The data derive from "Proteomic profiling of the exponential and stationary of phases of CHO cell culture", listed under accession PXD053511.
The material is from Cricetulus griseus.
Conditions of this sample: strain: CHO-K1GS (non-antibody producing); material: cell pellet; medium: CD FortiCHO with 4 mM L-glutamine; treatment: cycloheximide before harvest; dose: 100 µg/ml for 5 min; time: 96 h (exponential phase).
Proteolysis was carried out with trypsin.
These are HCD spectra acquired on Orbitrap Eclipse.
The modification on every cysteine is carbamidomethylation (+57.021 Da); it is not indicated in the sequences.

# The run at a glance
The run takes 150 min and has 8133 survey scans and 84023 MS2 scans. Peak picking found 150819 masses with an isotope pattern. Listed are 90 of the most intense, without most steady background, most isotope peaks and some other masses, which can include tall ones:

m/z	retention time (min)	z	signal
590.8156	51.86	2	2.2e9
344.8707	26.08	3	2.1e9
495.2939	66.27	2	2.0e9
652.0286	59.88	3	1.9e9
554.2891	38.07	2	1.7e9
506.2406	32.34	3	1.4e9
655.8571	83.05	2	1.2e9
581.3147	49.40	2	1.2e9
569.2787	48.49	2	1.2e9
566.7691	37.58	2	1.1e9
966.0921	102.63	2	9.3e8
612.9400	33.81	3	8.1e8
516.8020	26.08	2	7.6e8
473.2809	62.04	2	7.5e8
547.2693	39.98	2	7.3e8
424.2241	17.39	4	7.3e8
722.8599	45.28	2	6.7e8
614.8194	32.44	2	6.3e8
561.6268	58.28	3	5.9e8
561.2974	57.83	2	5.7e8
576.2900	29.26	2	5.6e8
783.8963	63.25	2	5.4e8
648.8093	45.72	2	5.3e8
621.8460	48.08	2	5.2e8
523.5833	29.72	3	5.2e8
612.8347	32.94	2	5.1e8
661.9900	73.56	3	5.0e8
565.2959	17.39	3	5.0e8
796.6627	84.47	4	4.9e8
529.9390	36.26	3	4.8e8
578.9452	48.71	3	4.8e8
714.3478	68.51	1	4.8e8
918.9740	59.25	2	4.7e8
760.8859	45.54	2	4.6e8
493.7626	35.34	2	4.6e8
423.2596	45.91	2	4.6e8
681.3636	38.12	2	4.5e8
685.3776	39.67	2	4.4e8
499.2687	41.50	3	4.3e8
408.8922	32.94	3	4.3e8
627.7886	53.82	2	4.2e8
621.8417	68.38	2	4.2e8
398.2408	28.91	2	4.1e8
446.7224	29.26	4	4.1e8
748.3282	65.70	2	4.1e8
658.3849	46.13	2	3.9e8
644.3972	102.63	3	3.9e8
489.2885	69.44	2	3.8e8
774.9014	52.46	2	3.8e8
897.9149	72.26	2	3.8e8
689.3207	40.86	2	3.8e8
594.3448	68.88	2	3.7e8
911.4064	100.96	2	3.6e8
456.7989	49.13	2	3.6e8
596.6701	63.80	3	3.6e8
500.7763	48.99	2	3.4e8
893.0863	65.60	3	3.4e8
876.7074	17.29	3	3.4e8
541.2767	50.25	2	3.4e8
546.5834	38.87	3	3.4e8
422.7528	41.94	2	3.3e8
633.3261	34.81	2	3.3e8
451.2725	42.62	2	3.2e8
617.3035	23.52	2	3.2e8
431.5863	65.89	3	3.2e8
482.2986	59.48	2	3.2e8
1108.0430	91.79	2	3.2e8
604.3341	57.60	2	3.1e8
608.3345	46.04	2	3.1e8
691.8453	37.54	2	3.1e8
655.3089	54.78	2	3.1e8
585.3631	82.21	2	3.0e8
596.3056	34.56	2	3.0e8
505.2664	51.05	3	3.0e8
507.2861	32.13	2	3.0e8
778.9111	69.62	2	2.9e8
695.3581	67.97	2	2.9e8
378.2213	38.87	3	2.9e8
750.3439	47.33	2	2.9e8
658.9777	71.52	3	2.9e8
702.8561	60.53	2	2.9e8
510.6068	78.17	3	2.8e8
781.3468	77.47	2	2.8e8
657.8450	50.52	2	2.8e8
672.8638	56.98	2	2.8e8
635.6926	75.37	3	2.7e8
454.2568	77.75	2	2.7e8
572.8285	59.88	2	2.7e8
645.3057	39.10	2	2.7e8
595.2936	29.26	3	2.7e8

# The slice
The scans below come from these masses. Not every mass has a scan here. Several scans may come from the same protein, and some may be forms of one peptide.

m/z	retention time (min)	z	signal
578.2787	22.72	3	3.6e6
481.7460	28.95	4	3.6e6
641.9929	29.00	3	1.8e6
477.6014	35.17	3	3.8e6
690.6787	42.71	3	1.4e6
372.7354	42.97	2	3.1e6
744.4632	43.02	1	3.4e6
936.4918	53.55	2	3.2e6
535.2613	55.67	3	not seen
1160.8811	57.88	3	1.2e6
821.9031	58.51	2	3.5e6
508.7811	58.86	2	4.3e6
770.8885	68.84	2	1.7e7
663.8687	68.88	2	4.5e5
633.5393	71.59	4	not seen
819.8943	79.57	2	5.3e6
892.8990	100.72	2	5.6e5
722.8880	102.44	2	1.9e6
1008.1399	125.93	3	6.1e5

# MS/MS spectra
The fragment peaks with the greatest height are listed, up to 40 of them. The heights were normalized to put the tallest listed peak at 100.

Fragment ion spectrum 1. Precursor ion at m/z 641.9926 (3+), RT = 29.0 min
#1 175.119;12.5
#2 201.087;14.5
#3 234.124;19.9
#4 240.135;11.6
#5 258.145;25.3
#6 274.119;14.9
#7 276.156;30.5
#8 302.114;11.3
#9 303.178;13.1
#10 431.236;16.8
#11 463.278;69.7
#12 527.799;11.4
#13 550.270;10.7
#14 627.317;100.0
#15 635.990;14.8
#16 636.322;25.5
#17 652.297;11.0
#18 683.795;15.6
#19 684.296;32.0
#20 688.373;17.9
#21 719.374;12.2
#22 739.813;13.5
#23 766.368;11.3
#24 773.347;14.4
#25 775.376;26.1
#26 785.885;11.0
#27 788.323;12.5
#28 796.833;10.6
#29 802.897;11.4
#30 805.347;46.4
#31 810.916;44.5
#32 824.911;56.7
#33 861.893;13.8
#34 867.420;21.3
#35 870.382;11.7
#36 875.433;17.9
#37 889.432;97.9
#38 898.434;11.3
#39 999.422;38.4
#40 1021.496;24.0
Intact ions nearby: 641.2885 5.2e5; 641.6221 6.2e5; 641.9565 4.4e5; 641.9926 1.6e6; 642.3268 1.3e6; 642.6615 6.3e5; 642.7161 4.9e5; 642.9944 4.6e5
Best candidate: TPRPECEEPRPLSVEK
Assignment confidence: 90%
Lower-ranked matches: none found
From: 3'-5' exoribonuclease 1 (Eri1, A0A3L7IIX3)
Assignments: 258.15 = y2-H2O; 276.16 = y2; 463.28 = y8^2+; 527.80 = y9^2+; 635.99 = precursor-H2O^3+; 636.32 = precursor-NH3^3+; 766.37 = b13-H2O^2+; 775.38 = b13^2+; 824.91 = b14^2+; 870.38 = b7; 889.43 = b15^2+; 999.42 = b8

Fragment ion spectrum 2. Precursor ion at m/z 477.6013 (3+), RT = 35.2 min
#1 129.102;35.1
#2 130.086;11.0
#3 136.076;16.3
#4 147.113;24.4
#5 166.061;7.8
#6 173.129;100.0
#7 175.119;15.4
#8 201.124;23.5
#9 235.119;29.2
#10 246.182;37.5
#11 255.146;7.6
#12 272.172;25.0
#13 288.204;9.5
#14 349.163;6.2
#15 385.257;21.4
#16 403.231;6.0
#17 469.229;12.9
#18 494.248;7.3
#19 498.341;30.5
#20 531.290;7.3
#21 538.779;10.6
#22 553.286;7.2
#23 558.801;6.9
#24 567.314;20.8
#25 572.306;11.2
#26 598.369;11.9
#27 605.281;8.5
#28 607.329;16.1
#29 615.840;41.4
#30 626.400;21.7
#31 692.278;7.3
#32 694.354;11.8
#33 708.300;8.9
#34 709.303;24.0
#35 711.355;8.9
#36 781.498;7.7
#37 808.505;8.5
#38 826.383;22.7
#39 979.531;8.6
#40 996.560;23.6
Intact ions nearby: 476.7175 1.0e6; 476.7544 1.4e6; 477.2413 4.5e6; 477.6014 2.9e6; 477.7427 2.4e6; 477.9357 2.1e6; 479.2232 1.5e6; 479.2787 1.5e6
Best candidate: SLPHNQQQLLPR
Assignment confidence: 99%
Lower-ranked matches: none found
From: carnosine N-methyltransferase (I79_024686, G3ILC2)
Assignments: 173.13 = a2; 175.12 = y1; 201.12 = b2; 235.12 = int PH; 255.15 = y2-NH3; 272.17 = y2; 349.16 = int PHN; 385.26 = y3; 498.34 = y4; 558.80 = y9-NH3^2+; 567.31 = y9^2+; 605.28 = int PHNQQ; 607.33 = y10-NH3^2+; 615.84 = y10^2+; 626.40 = y5; 979.53 = y8-NH3; 996.56 = y8

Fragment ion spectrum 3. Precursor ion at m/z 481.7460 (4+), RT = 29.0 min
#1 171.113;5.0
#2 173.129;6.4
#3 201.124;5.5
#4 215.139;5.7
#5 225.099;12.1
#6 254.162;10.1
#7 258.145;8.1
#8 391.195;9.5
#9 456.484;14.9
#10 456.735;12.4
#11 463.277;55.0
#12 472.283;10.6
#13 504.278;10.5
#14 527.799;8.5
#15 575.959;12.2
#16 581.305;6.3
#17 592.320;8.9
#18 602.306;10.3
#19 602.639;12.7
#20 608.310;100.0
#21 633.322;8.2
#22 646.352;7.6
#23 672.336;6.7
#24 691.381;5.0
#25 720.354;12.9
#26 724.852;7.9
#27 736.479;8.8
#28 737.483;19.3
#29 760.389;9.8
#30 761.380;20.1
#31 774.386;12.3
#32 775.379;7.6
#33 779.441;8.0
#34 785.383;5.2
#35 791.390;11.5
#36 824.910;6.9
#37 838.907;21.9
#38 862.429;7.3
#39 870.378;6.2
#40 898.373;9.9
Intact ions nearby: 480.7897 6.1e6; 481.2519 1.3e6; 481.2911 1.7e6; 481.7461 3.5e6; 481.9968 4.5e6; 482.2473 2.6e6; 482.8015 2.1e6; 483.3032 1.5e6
Same neutral mass as scan 1, in a different charge state and at about the same time. Shared peaks include that scan's b7, b13^2+, b14^2+, y8^2+ and y9^2+.
Best candidate: TPRPECEEPRPLSVEK
Assignment confidence: 99%
Lower-ranked matches: none found
From: 3'-5' exoribonuclease 1 (Eri1, A0A3L7IIX3)
Assignments: 171.11 = a2; 173.13 = int LS-CO; 201.12 = int LS; 254.16 = int PR; 258.15 = y2-H2O; 456.48 = y15^4+; 456.74 = y15^4+ 13C; 463.28 = y8^2+; 527.80 = y9^2+; 575.96 = y14^3+; 581.31 = b5; 592.32 = y10^2+; 608.31 = y15^3+; 672.34 = y11^2+; 775.38 = b13^2+; 785.38 = y13^2+; 824.91 = b14^2+; 870.38 = b7

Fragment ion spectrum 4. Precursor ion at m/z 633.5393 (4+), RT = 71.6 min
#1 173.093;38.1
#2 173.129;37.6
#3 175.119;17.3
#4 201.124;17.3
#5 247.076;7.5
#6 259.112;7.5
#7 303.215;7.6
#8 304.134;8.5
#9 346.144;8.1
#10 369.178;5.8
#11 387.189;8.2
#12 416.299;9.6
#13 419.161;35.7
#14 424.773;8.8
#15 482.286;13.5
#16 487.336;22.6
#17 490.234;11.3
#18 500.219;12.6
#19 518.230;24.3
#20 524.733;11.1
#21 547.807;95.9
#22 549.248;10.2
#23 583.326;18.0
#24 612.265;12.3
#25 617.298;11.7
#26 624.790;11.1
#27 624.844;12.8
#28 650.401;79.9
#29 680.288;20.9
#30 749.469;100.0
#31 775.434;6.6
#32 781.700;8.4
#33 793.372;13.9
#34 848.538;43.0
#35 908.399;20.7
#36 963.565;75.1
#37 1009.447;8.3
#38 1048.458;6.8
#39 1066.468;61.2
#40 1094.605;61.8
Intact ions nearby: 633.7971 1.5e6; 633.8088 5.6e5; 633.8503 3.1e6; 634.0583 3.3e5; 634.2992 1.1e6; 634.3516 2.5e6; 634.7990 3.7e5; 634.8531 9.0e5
Best candidate: none found
A peptide near this m/z would explain some peaks: SLGTDLMNEMR, charge 2, m/z 633.80; its peaks: 175.12 = y1; 201.12 = b2; 549.25 = y4; 680.29 = y5; 793.37 = y6; 908.40 = y7; 1009.45 = y8; 1066.47 = y9

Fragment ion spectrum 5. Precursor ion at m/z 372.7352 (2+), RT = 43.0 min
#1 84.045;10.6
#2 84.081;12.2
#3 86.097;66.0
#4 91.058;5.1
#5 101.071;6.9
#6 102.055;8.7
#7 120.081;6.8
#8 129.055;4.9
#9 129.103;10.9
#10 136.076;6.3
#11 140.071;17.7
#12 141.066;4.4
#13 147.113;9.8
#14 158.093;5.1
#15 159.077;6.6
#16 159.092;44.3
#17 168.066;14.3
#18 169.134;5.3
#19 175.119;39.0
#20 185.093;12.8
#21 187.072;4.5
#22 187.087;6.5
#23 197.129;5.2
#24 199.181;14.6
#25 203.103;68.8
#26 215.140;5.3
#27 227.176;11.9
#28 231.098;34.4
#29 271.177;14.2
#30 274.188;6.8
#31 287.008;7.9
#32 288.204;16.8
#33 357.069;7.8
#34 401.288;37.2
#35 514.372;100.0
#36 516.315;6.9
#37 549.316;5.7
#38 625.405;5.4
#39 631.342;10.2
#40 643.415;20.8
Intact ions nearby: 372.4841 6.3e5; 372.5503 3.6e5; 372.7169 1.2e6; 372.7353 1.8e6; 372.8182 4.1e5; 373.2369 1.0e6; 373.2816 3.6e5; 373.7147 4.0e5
Best candidate: TGGVLGIK
Assignment confidence: 85%
Lower-ranked matches: none found
From: P2X purinoceptor (I79_013462, G3HRJ0)
Assignments: 84.08 = imm(K-NH3); 86.10 = imm(L/I); 129.10 = y1-H2O; 141.07 = b2-H2O; 147.11 = y1; 159.08 = b2; 643.42 = y7

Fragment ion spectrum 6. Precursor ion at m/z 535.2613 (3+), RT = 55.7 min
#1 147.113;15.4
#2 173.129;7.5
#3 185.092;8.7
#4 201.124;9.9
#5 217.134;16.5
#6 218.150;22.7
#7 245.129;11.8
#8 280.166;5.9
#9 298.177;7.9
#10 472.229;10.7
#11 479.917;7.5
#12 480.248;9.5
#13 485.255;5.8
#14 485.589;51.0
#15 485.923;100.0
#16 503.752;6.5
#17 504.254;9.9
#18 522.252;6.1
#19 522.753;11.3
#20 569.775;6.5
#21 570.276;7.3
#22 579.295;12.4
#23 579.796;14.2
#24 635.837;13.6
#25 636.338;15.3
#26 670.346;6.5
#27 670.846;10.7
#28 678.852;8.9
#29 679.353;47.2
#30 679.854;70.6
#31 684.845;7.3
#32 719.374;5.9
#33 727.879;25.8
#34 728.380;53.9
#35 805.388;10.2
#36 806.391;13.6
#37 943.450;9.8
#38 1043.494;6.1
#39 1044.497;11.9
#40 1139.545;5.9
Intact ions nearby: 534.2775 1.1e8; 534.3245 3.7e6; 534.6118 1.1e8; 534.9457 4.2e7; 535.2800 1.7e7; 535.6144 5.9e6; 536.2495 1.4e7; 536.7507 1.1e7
Best candidate: TSEEPRELTRDDR
Assignment confidence: 30%
Lower-ranked matches: none found
From: Spindlin-2B-like protein (H671_xg20286, A0A061HYD9), if the peptide is right
Assignments: 522.25 = b9^2+; 579.30 = y9^2+; 579.80 = y9^2+ 13C; 1043.49 = b9

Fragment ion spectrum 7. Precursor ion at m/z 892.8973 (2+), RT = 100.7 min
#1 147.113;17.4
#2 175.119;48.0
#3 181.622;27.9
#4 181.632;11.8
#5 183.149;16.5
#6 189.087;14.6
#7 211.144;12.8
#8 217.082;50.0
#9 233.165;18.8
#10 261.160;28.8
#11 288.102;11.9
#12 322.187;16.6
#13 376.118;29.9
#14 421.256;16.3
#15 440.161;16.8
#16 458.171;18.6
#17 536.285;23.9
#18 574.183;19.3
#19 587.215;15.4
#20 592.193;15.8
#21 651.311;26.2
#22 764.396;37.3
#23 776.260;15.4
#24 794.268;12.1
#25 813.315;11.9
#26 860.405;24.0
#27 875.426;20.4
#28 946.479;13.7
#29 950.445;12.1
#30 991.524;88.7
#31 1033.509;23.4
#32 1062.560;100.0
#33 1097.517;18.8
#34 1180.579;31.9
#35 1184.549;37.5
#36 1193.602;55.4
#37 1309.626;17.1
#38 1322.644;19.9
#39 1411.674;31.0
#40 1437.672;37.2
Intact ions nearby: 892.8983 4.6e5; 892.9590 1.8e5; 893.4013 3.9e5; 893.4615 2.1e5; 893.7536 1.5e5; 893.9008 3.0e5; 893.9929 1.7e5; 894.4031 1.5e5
Best candidate: SEMDEMAVQLDDVFR
Assignment confidence: 99%
Lower-ranked matches: none found
From: MORC family CW-type zinc finger protein 3 isoform X4 (Morc3, A0A8C2MCS1)
Assignments: 175.12 = y1; 189.09 = a2; 217.08 = b2; 322.19 = y2; 376.12 = int EMD; 421.26 = y3; 536.29 = y4; 574.18 = b5-H2O; 592.19 = b5; 651.31 = y5; 764.40 = y6; 776.26 = b7-H2O; 794.27 = b7; 875.43 = y7-NH3; 991.52 = y8; 1062.56 = y9; 1193.60 = y10; 1322.64 = y11; 1437.67 = y12

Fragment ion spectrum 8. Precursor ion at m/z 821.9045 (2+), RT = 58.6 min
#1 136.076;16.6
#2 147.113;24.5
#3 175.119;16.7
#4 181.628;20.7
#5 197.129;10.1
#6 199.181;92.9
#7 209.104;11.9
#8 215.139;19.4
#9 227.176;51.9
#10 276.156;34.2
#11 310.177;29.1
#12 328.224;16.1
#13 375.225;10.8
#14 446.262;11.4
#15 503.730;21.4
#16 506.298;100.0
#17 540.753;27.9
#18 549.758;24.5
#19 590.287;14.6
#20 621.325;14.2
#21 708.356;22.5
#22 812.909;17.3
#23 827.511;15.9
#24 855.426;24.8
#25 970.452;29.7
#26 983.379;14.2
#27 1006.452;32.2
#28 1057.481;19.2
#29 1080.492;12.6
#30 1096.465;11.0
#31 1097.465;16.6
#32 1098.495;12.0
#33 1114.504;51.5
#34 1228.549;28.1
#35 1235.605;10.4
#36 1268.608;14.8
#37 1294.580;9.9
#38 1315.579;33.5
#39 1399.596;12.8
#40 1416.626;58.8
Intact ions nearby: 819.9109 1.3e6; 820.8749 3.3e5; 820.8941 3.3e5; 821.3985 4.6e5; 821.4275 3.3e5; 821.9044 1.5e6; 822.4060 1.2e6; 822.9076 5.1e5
Best candidate: LITSNGSDFSDPVYK
Assignment confidence: 99%
Lower-ranked matches: none found
From: 3'-5' exoribonuclease 1 (Eri1, A0A3L7IIX3)
Assignments: 136.08 = imm(Y); 147.11 = y1; 197.13 = int PV; 199.18 = a2; 215.14 = int IT; 227.18 = b2; 310.18 = y2; 328.22 = b3; 506.30 = y4; 621.33 = y5; 708.36 = y6; 855.43 = y7; 970.45 = y8; 1057.48 = y9; 1114.50 = y10; 1228.55 = y11; 1315.58 = y12; 1399.60 = y13-NH3; 1416.63 = y13

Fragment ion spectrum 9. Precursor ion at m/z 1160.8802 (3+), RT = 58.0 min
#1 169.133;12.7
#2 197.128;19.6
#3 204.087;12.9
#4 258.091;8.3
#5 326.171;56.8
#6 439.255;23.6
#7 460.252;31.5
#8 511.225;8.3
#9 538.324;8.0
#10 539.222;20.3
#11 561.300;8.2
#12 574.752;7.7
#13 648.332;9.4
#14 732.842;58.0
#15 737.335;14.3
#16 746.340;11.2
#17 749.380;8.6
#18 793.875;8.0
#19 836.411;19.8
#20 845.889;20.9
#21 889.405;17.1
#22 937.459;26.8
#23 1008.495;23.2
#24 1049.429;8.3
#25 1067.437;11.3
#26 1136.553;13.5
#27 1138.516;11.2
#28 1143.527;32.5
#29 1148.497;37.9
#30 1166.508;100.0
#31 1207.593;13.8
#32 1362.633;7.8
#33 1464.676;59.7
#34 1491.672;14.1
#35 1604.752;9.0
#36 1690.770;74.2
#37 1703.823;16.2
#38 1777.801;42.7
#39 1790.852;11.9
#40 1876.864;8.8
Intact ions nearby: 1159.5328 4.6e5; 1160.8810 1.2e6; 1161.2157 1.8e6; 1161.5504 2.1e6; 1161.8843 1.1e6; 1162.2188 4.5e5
Best candidate: SEQGHPEQSSVPVELVSPEPCAQATSTSTPTSR
Assignment confidence: 99%
Lower-ranked matches: none found
From: MORC family CW-type zinc finger protein 3 isoform X4 (Morc3, A0A8C2MCS1)
Assignments: 169.13 = int VP-CO; 197.13 = int VP; 258.09 = int PC; 326.17 = int PVE; 439.26 = int PVEL; 460.25 = y4; 511.23 = a5; 538.32 = int PVELV; 539.22 = b5; 561.30 = y5; 574.75 = b11-H2O^2+; 648.33 = y6; 732.84 = y14^2+; 737.34 = b14-H2O^2+; 746.34 = b14^2+; 749.38 = y7; 793.88 = b15-H2O^2+; 836.41 = y8; 845.89 = y16^2+; 889.41 = y17^2+; 937.46 = y9; 1008.50 = y10; 1049.43 = b10-H2O; 1067.44 = b10; 1136.55 = y11; 1138.52 = a11; 1148.50 = b11-H2O; 1166.51 = b11; 1207.59 = y12; 1362.63 = b13; 1464.68 = y14; 1491.67 = b14; 1604.75 = b15; 1690.77 = y16; 1703.82 = b16; 1777.80 = y17; 1790.85 = b17; 1876.86 = y18

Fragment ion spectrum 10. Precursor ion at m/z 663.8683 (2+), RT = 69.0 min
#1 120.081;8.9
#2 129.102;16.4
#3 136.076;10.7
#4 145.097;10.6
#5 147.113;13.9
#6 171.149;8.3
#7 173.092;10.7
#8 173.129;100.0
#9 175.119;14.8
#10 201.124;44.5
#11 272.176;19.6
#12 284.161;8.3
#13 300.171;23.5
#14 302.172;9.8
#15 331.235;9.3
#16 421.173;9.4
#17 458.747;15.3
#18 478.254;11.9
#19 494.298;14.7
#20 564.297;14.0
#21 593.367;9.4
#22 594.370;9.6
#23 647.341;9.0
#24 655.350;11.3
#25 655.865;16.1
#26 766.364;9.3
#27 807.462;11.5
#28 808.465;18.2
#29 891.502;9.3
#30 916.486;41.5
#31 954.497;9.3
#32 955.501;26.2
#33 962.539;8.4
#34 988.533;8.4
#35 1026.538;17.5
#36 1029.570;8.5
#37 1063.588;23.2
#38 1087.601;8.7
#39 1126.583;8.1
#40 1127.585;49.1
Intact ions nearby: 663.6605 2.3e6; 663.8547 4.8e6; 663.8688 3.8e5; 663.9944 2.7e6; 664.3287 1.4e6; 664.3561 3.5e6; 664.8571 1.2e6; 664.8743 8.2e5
Best candidate: NTIAIGVDPLEGK
Assignment confidence: 60%
Lower-ranked matches: none found
From: Low-density lipoprotein receptor-related protein 4 (Lrp4, A0A8C2MRA0), if the peptide is right
Assignments: 129.10 = y1-H2O; 147.11 = y1; 655.35 = precursor-NH3^2+

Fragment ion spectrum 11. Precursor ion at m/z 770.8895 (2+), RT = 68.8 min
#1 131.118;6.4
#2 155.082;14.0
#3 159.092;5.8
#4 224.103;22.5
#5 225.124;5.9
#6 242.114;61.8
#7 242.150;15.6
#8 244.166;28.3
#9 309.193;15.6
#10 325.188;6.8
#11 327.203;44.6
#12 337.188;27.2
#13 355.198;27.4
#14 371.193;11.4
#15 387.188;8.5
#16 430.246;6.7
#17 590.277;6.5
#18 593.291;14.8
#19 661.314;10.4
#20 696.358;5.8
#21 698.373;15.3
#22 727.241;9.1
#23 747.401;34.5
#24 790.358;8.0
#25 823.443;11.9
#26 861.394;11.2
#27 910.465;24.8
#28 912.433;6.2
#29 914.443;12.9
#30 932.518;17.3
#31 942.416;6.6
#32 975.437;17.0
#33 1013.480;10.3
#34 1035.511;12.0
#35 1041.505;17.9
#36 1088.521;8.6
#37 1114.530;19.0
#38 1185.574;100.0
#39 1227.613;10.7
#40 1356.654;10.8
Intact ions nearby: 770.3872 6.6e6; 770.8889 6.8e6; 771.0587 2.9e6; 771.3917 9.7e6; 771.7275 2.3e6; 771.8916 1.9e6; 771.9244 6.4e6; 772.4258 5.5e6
Best candidate: ISADLMYPTSISSR
Assignment confidence: 90%
Lower-ranked matches: none found
From: MORC family CW-type zinc finger protein 3 isoform X4 (Morc3, A0A8C2MCS1)
Assignments: 244.17 = a3; 387.19 = b4; 747.40 = y7; 910.47 = y8; 1041.51 = y9
Further peaks fit a co-eluting peptide: PGSLPLNAEACWPK, charge 2, m/z 770.39; its peaks: 155.08 = b2; 242.11 = b3; 355.20 = b4; 430.25 = y3; 590.28 = y4; 661.31 = y5; 790.36 = y6; 861.39 = y7; 975.44 = y8; 1088.52 = y9; 1185.57 = y10

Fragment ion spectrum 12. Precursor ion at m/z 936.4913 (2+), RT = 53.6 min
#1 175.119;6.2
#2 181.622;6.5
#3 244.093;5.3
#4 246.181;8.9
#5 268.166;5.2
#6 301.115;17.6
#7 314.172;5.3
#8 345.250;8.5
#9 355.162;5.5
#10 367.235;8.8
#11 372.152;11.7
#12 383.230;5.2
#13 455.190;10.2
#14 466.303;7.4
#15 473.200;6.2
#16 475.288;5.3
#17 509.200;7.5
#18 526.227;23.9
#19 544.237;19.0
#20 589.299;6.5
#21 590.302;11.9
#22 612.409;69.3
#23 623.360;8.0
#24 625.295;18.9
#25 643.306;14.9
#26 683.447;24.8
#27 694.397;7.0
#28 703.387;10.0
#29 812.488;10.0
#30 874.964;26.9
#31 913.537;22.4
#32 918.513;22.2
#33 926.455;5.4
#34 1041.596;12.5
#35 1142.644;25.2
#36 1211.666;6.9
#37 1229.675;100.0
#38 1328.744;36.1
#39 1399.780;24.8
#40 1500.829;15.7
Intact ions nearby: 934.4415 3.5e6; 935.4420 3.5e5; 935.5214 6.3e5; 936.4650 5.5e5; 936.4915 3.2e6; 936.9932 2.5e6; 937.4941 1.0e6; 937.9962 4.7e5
Best candidate: GDQATAVSTQTEAPGLVVK
Assignment confidence: 99%
Lower-ranked matches: none found
From: MORC family CW-type zinc finger protein 3 isoform X4 (Morc3, A0A8C2MCS1)
Assignments: 244.09 = int DQ; 246.18 = y2; 268.17 = int PGL; 301.12 = b3; 345.25 = y3; 355.16 = int EAPG; 367.24 = int PGLV; 372.15 = b4; 455.19 = b5-H2O; 466.30 = int PGLVV; 473.20 = b5; 526.23 = b6-H2O; 544.24 = b6; 612.41 = y6; 625.30 = b7-H2O; 643.31 = b7; 683.45 = y7; 812.49 = y8; 913.54 = y9; 1041.60 = y10; 1142.64 = y11; 1211.67 = y12-H2O; 1229.68 = y12; 1328.74 = y13; 1399.78 = y14; 1500.83 = y15

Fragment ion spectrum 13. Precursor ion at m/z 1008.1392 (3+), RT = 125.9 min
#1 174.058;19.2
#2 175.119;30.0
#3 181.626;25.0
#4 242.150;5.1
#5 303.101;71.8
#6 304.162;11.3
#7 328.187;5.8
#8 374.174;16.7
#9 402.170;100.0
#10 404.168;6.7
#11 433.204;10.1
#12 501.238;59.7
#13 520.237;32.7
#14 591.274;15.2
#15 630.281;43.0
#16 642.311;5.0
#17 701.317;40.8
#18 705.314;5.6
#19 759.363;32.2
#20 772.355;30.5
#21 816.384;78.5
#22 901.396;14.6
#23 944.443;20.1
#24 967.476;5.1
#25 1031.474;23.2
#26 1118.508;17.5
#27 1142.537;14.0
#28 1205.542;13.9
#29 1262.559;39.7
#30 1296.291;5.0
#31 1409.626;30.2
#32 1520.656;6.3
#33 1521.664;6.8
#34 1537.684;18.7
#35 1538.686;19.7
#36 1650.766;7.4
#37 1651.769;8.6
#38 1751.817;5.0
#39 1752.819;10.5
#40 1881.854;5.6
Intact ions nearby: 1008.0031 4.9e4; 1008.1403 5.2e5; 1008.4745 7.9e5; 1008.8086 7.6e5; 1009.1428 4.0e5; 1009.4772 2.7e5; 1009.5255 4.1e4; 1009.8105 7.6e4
Best candidate: (+42.01)-MEVVEAAEQLETLQFGSSSQGPAASEER
Assignment confidence: 99%
Lower-ranked matches: none found
From: H/ACA ribonucleoprotein complex non-core subunit NAF1 (Naf1, A0A9J7EX58)
Assignments: 174.06 = b1; 175.12 = y1; 242.15 = int QL; 303.10 = b2; 304.16 = y2; 328.19 = int EVV; 374.17 = a3; 402.17 = b3; 433.20 = y3; 501.24 = b4; 520.24 = y4; 591.27 = y5; 630.28 = b5; 701.32 = b6; 705.31 = y14^2+; 759.36 = y7; 772.36 = b7; 816.38 = y8; 901.40 = b8; 944.44 = y9; 1031.47 = y10; 1118.51 = y11; 1142.54 = b10; 1205.54 = y12; 1262.56 = y13; 1409.63 = y14; 1520.66 = y15-NH3; 1521.66 = y15-NH3 13C; 1537.68 = y15; 1538.69 = y15 13C; 1650.77 = y16; 1651.77 = y16 13C; 1751.82 = y17; 1752.82 = y17 13C

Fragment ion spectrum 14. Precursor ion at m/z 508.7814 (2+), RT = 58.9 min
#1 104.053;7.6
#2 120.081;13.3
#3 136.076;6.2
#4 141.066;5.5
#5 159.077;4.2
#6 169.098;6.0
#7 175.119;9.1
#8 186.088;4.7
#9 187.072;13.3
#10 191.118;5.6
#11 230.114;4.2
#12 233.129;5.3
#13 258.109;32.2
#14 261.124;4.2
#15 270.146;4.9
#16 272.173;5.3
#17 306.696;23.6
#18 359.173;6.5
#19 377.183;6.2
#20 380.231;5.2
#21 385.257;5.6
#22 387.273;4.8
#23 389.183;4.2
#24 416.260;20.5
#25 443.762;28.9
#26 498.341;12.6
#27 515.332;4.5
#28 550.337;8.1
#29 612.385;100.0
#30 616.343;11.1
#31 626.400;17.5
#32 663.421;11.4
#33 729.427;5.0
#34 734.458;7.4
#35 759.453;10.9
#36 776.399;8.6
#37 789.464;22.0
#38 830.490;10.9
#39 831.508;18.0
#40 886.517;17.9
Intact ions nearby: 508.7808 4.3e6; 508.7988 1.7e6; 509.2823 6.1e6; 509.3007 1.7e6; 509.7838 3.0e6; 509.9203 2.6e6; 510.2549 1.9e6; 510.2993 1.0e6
Best candidate: ADAFPQVLR
Assignment confidence: 99%
Lower-ranked matches: none found
From: 3'-5' exoribonuclease 1 (Eri1, A0A3L7IIX3)
Assignments: 120.08 = imm(F); 159.08 = a2; 175.12 = y1; 187.07 = b2; 230.11 = a3; 258.11 = b3; 306.70 = y5^2+; 380.23 = y6^2+; 387.27 = y3; 515.33 = y4; 612.39 = y5; 759.45 = y6; 830.49 = y7
Further peaks fit a co-eluting peptide: MPYQILPR, charge 2, m/z 509.28; its peaks: 272.17 = y2; 385.26 = y3; 498.34 = y4; 626.40 = y5; 789.46 = y6; 886.52 = y7

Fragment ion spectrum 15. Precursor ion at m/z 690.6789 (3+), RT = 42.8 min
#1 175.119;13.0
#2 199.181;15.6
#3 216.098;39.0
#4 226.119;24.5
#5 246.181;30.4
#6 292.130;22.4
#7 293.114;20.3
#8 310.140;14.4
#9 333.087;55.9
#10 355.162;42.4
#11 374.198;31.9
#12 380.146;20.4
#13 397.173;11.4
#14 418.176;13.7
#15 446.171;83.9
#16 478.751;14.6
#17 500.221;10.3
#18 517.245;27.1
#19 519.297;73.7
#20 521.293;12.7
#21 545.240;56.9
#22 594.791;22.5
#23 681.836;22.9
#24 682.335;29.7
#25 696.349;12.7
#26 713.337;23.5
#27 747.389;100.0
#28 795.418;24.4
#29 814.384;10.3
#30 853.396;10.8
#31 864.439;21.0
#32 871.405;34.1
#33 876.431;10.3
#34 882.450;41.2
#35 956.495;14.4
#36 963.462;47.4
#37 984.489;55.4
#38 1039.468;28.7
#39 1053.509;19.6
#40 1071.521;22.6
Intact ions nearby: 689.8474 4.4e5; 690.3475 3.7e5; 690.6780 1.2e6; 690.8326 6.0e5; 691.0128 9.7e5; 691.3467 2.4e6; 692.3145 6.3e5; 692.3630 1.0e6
Best candidate: LLSNHMVSPQSEPESSSLK
Assignment confidence: 90%
Lower-ranked matches: none found
From: MORC family CW-type zinc finger protein 3 isoform X4 (Morc3, A0A8C2MCS1)
Assignments: 199.18 = a2; 374.20 = y7^2+; 521.29 = y5; 594.79 = y11^2+; 696.35 = b6; 747.39 = y7; 795.42 = b7; 853.40 = b16-H2O^2+; 864.44 = b8-H2O; 876.43 = y8; 882.45 = b8; 963.46 = y9
Further peaks fit a co-eluting peptide: AYQHGGVTGLSQY, charge 2, m/z 690.83; its peaks: 310.14 = y2; 397.17 = y3; 713.34 = b7; 814.38 = b8; 871.41 = b9; 984.49 = b10; 1071.52 = b11

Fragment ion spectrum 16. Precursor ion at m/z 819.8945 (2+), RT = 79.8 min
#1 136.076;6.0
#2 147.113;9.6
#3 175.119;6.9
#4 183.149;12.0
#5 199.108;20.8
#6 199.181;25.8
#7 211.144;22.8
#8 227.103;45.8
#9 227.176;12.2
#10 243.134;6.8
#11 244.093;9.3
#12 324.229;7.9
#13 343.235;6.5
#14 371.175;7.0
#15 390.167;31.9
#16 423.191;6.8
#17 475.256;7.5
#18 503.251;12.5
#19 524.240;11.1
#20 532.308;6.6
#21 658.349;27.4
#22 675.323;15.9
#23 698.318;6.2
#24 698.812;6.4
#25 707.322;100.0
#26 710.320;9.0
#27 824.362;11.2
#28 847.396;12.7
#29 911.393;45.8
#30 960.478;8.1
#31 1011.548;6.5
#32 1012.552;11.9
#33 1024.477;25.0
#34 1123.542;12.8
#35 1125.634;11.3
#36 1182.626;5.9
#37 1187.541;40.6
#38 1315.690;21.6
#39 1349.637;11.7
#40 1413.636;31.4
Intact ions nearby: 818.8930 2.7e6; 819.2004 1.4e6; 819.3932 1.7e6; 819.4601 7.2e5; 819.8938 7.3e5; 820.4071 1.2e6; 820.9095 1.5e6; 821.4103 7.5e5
Best candidate: LPEYSSEEIMRER
Assignment confidence: 90%
Lower-ranked matches: none found
From: E3 ubiquitin-protein ligase (A0A8C2N3Y1)
Assignments: 136.08 = imm(Y); 175.12 = y1; 183.15 = a2; 211.14 = b2; 475.26 = a4; 503.25 = b4

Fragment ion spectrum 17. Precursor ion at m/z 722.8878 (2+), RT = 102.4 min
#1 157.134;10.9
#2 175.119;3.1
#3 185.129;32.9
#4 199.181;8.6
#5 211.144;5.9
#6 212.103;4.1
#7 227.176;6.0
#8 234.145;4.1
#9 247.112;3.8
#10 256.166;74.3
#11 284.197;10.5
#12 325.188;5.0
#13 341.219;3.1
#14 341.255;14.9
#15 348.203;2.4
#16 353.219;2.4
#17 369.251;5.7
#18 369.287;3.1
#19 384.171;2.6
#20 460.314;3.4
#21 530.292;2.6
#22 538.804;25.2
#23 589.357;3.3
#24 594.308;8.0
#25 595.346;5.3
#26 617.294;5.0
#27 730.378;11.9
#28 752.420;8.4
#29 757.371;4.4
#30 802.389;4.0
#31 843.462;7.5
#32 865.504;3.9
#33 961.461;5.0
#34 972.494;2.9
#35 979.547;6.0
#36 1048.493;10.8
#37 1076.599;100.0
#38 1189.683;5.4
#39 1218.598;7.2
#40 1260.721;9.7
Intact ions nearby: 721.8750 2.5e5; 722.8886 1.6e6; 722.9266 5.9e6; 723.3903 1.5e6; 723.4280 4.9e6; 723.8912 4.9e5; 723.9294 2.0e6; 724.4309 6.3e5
Best candidate: LLAATMEKGFHLN
Assignment confidence: 25%
Lower-ranked matches: none found
From: E3 ubiquitin-protein ligase (A0A8C2N3Y1), if the peptide is right
Assignments: 199.18 = a2; 227.18 = b2; 341.26 = a4; 369.25 = b4; 730.38 = b7; 1218.60 = y11
Further peaks fit a co-eluting peptide: LAALPNIYELISK, charge 2, m/z 722.93; its peaks: 185.13 = b2; 234.15 = y2; 256.17 = b3; 460.31 = y4; 589.36 = y5; 752.42 = y6; 865.50 = y7; 979.55 = y8; 1076.60 = y9; 1189.68 = y10; 1260.72 = y11

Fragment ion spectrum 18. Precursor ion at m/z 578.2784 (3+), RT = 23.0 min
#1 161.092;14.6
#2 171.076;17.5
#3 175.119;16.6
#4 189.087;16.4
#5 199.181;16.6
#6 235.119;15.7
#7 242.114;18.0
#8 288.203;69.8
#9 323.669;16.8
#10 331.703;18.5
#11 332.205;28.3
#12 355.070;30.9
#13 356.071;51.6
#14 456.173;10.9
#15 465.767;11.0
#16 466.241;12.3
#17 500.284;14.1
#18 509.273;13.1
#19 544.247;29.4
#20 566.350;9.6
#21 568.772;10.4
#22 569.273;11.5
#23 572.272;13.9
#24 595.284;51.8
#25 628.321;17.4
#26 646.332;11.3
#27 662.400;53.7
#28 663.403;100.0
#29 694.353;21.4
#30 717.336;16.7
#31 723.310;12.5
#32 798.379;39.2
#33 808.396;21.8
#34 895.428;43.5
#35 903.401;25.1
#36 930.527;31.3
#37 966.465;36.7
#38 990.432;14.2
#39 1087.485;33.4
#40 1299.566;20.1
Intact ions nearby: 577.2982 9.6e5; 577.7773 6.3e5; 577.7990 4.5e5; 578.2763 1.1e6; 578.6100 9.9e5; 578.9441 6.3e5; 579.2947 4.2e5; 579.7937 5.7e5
Best candidate: no confident match
A peptide near this m/z would explain some peaks: TSASNVEQYR, charge 2, m/z 577.78; its peaks: 175.12 = y1; 189.09 = b2; 466.24 = y3; 595.28 = y4; 694.35 = y5; 808.40 = y6; 895.43 = y7; 966.47 = y8

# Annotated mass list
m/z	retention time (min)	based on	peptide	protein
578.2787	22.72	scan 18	not assigned	-
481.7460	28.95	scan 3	TPRPECEEPRPLSVEK	Eri1
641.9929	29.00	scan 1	TPRPECEEPRPLSVEK	Eri1
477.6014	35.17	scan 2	SLPHNQQQLLPR	carnosine N-methyltransferase (G3ILC2)
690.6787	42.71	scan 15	LLSNHMVSPQSEPESSSLK	Morc3
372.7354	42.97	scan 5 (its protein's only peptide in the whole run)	TGGVLGIK	P2X purinoceptor (G3HRJ0) (rests on one peptide)
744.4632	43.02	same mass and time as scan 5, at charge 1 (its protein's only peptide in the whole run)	TGGVLGIK	P2X purinoceptor (G3HRJ0) (rests on one peptide)
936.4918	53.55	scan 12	GDQATAVSTQTEAPGLVVK	Morc3
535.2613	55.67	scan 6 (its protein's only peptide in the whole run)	TSEEPRELTRDDR (only a guess)	Spindlin-2B-like protein (A0A061HYD9), if the peptide is right (rests on one peptide)
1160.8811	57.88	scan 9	SEQGHPEQSSVPVELVSPEPCAQATSTSTPTSR	Morc3
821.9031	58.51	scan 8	LITSNGSDFSDPVYK	Eri1
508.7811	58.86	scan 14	ADAFPQVLR	Eri1
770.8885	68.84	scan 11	ISADLMYPTSISSR	Morc3
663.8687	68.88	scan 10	NTIAIGVDPLEGK (uncertain)	Lrp4, if the peptide is right
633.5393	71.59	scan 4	not assigned	-
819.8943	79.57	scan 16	LPEYSSEEIMRER	E3 ubiquitin-protein ligase (A0A8C2N3Y1)
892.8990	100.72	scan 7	SEMDEMAVQLDDVFR	Morc3
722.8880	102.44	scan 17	LLAATMEKGFHLN (only a guess)	E3 ubiquitin-protein ligase (A0A8C2N3Y1), if the peptide is right
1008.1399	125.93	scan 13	(+42.01)-MEVVEAAEQLETLQFGSSSQGPAASEER	Naf1

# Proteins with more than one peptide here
- Scans 1, 3, 8 and 14: 3 peptides of 3'-5' exoribonuclease 1 (Eri1, A0A3L7IIX3). These scans cover residues 18-33, 49-63 and 196-204 of its 345 residues.
- Scans 7, 9, 11, 12 and 15: 5 peptides of MORC family CW-type zinc finger protein 3 isoform X4 (Morc3, A0A8C2MCS1). These scans cover residues 485-498, 526-544, 600-651 and 806-820 of its 938 residues.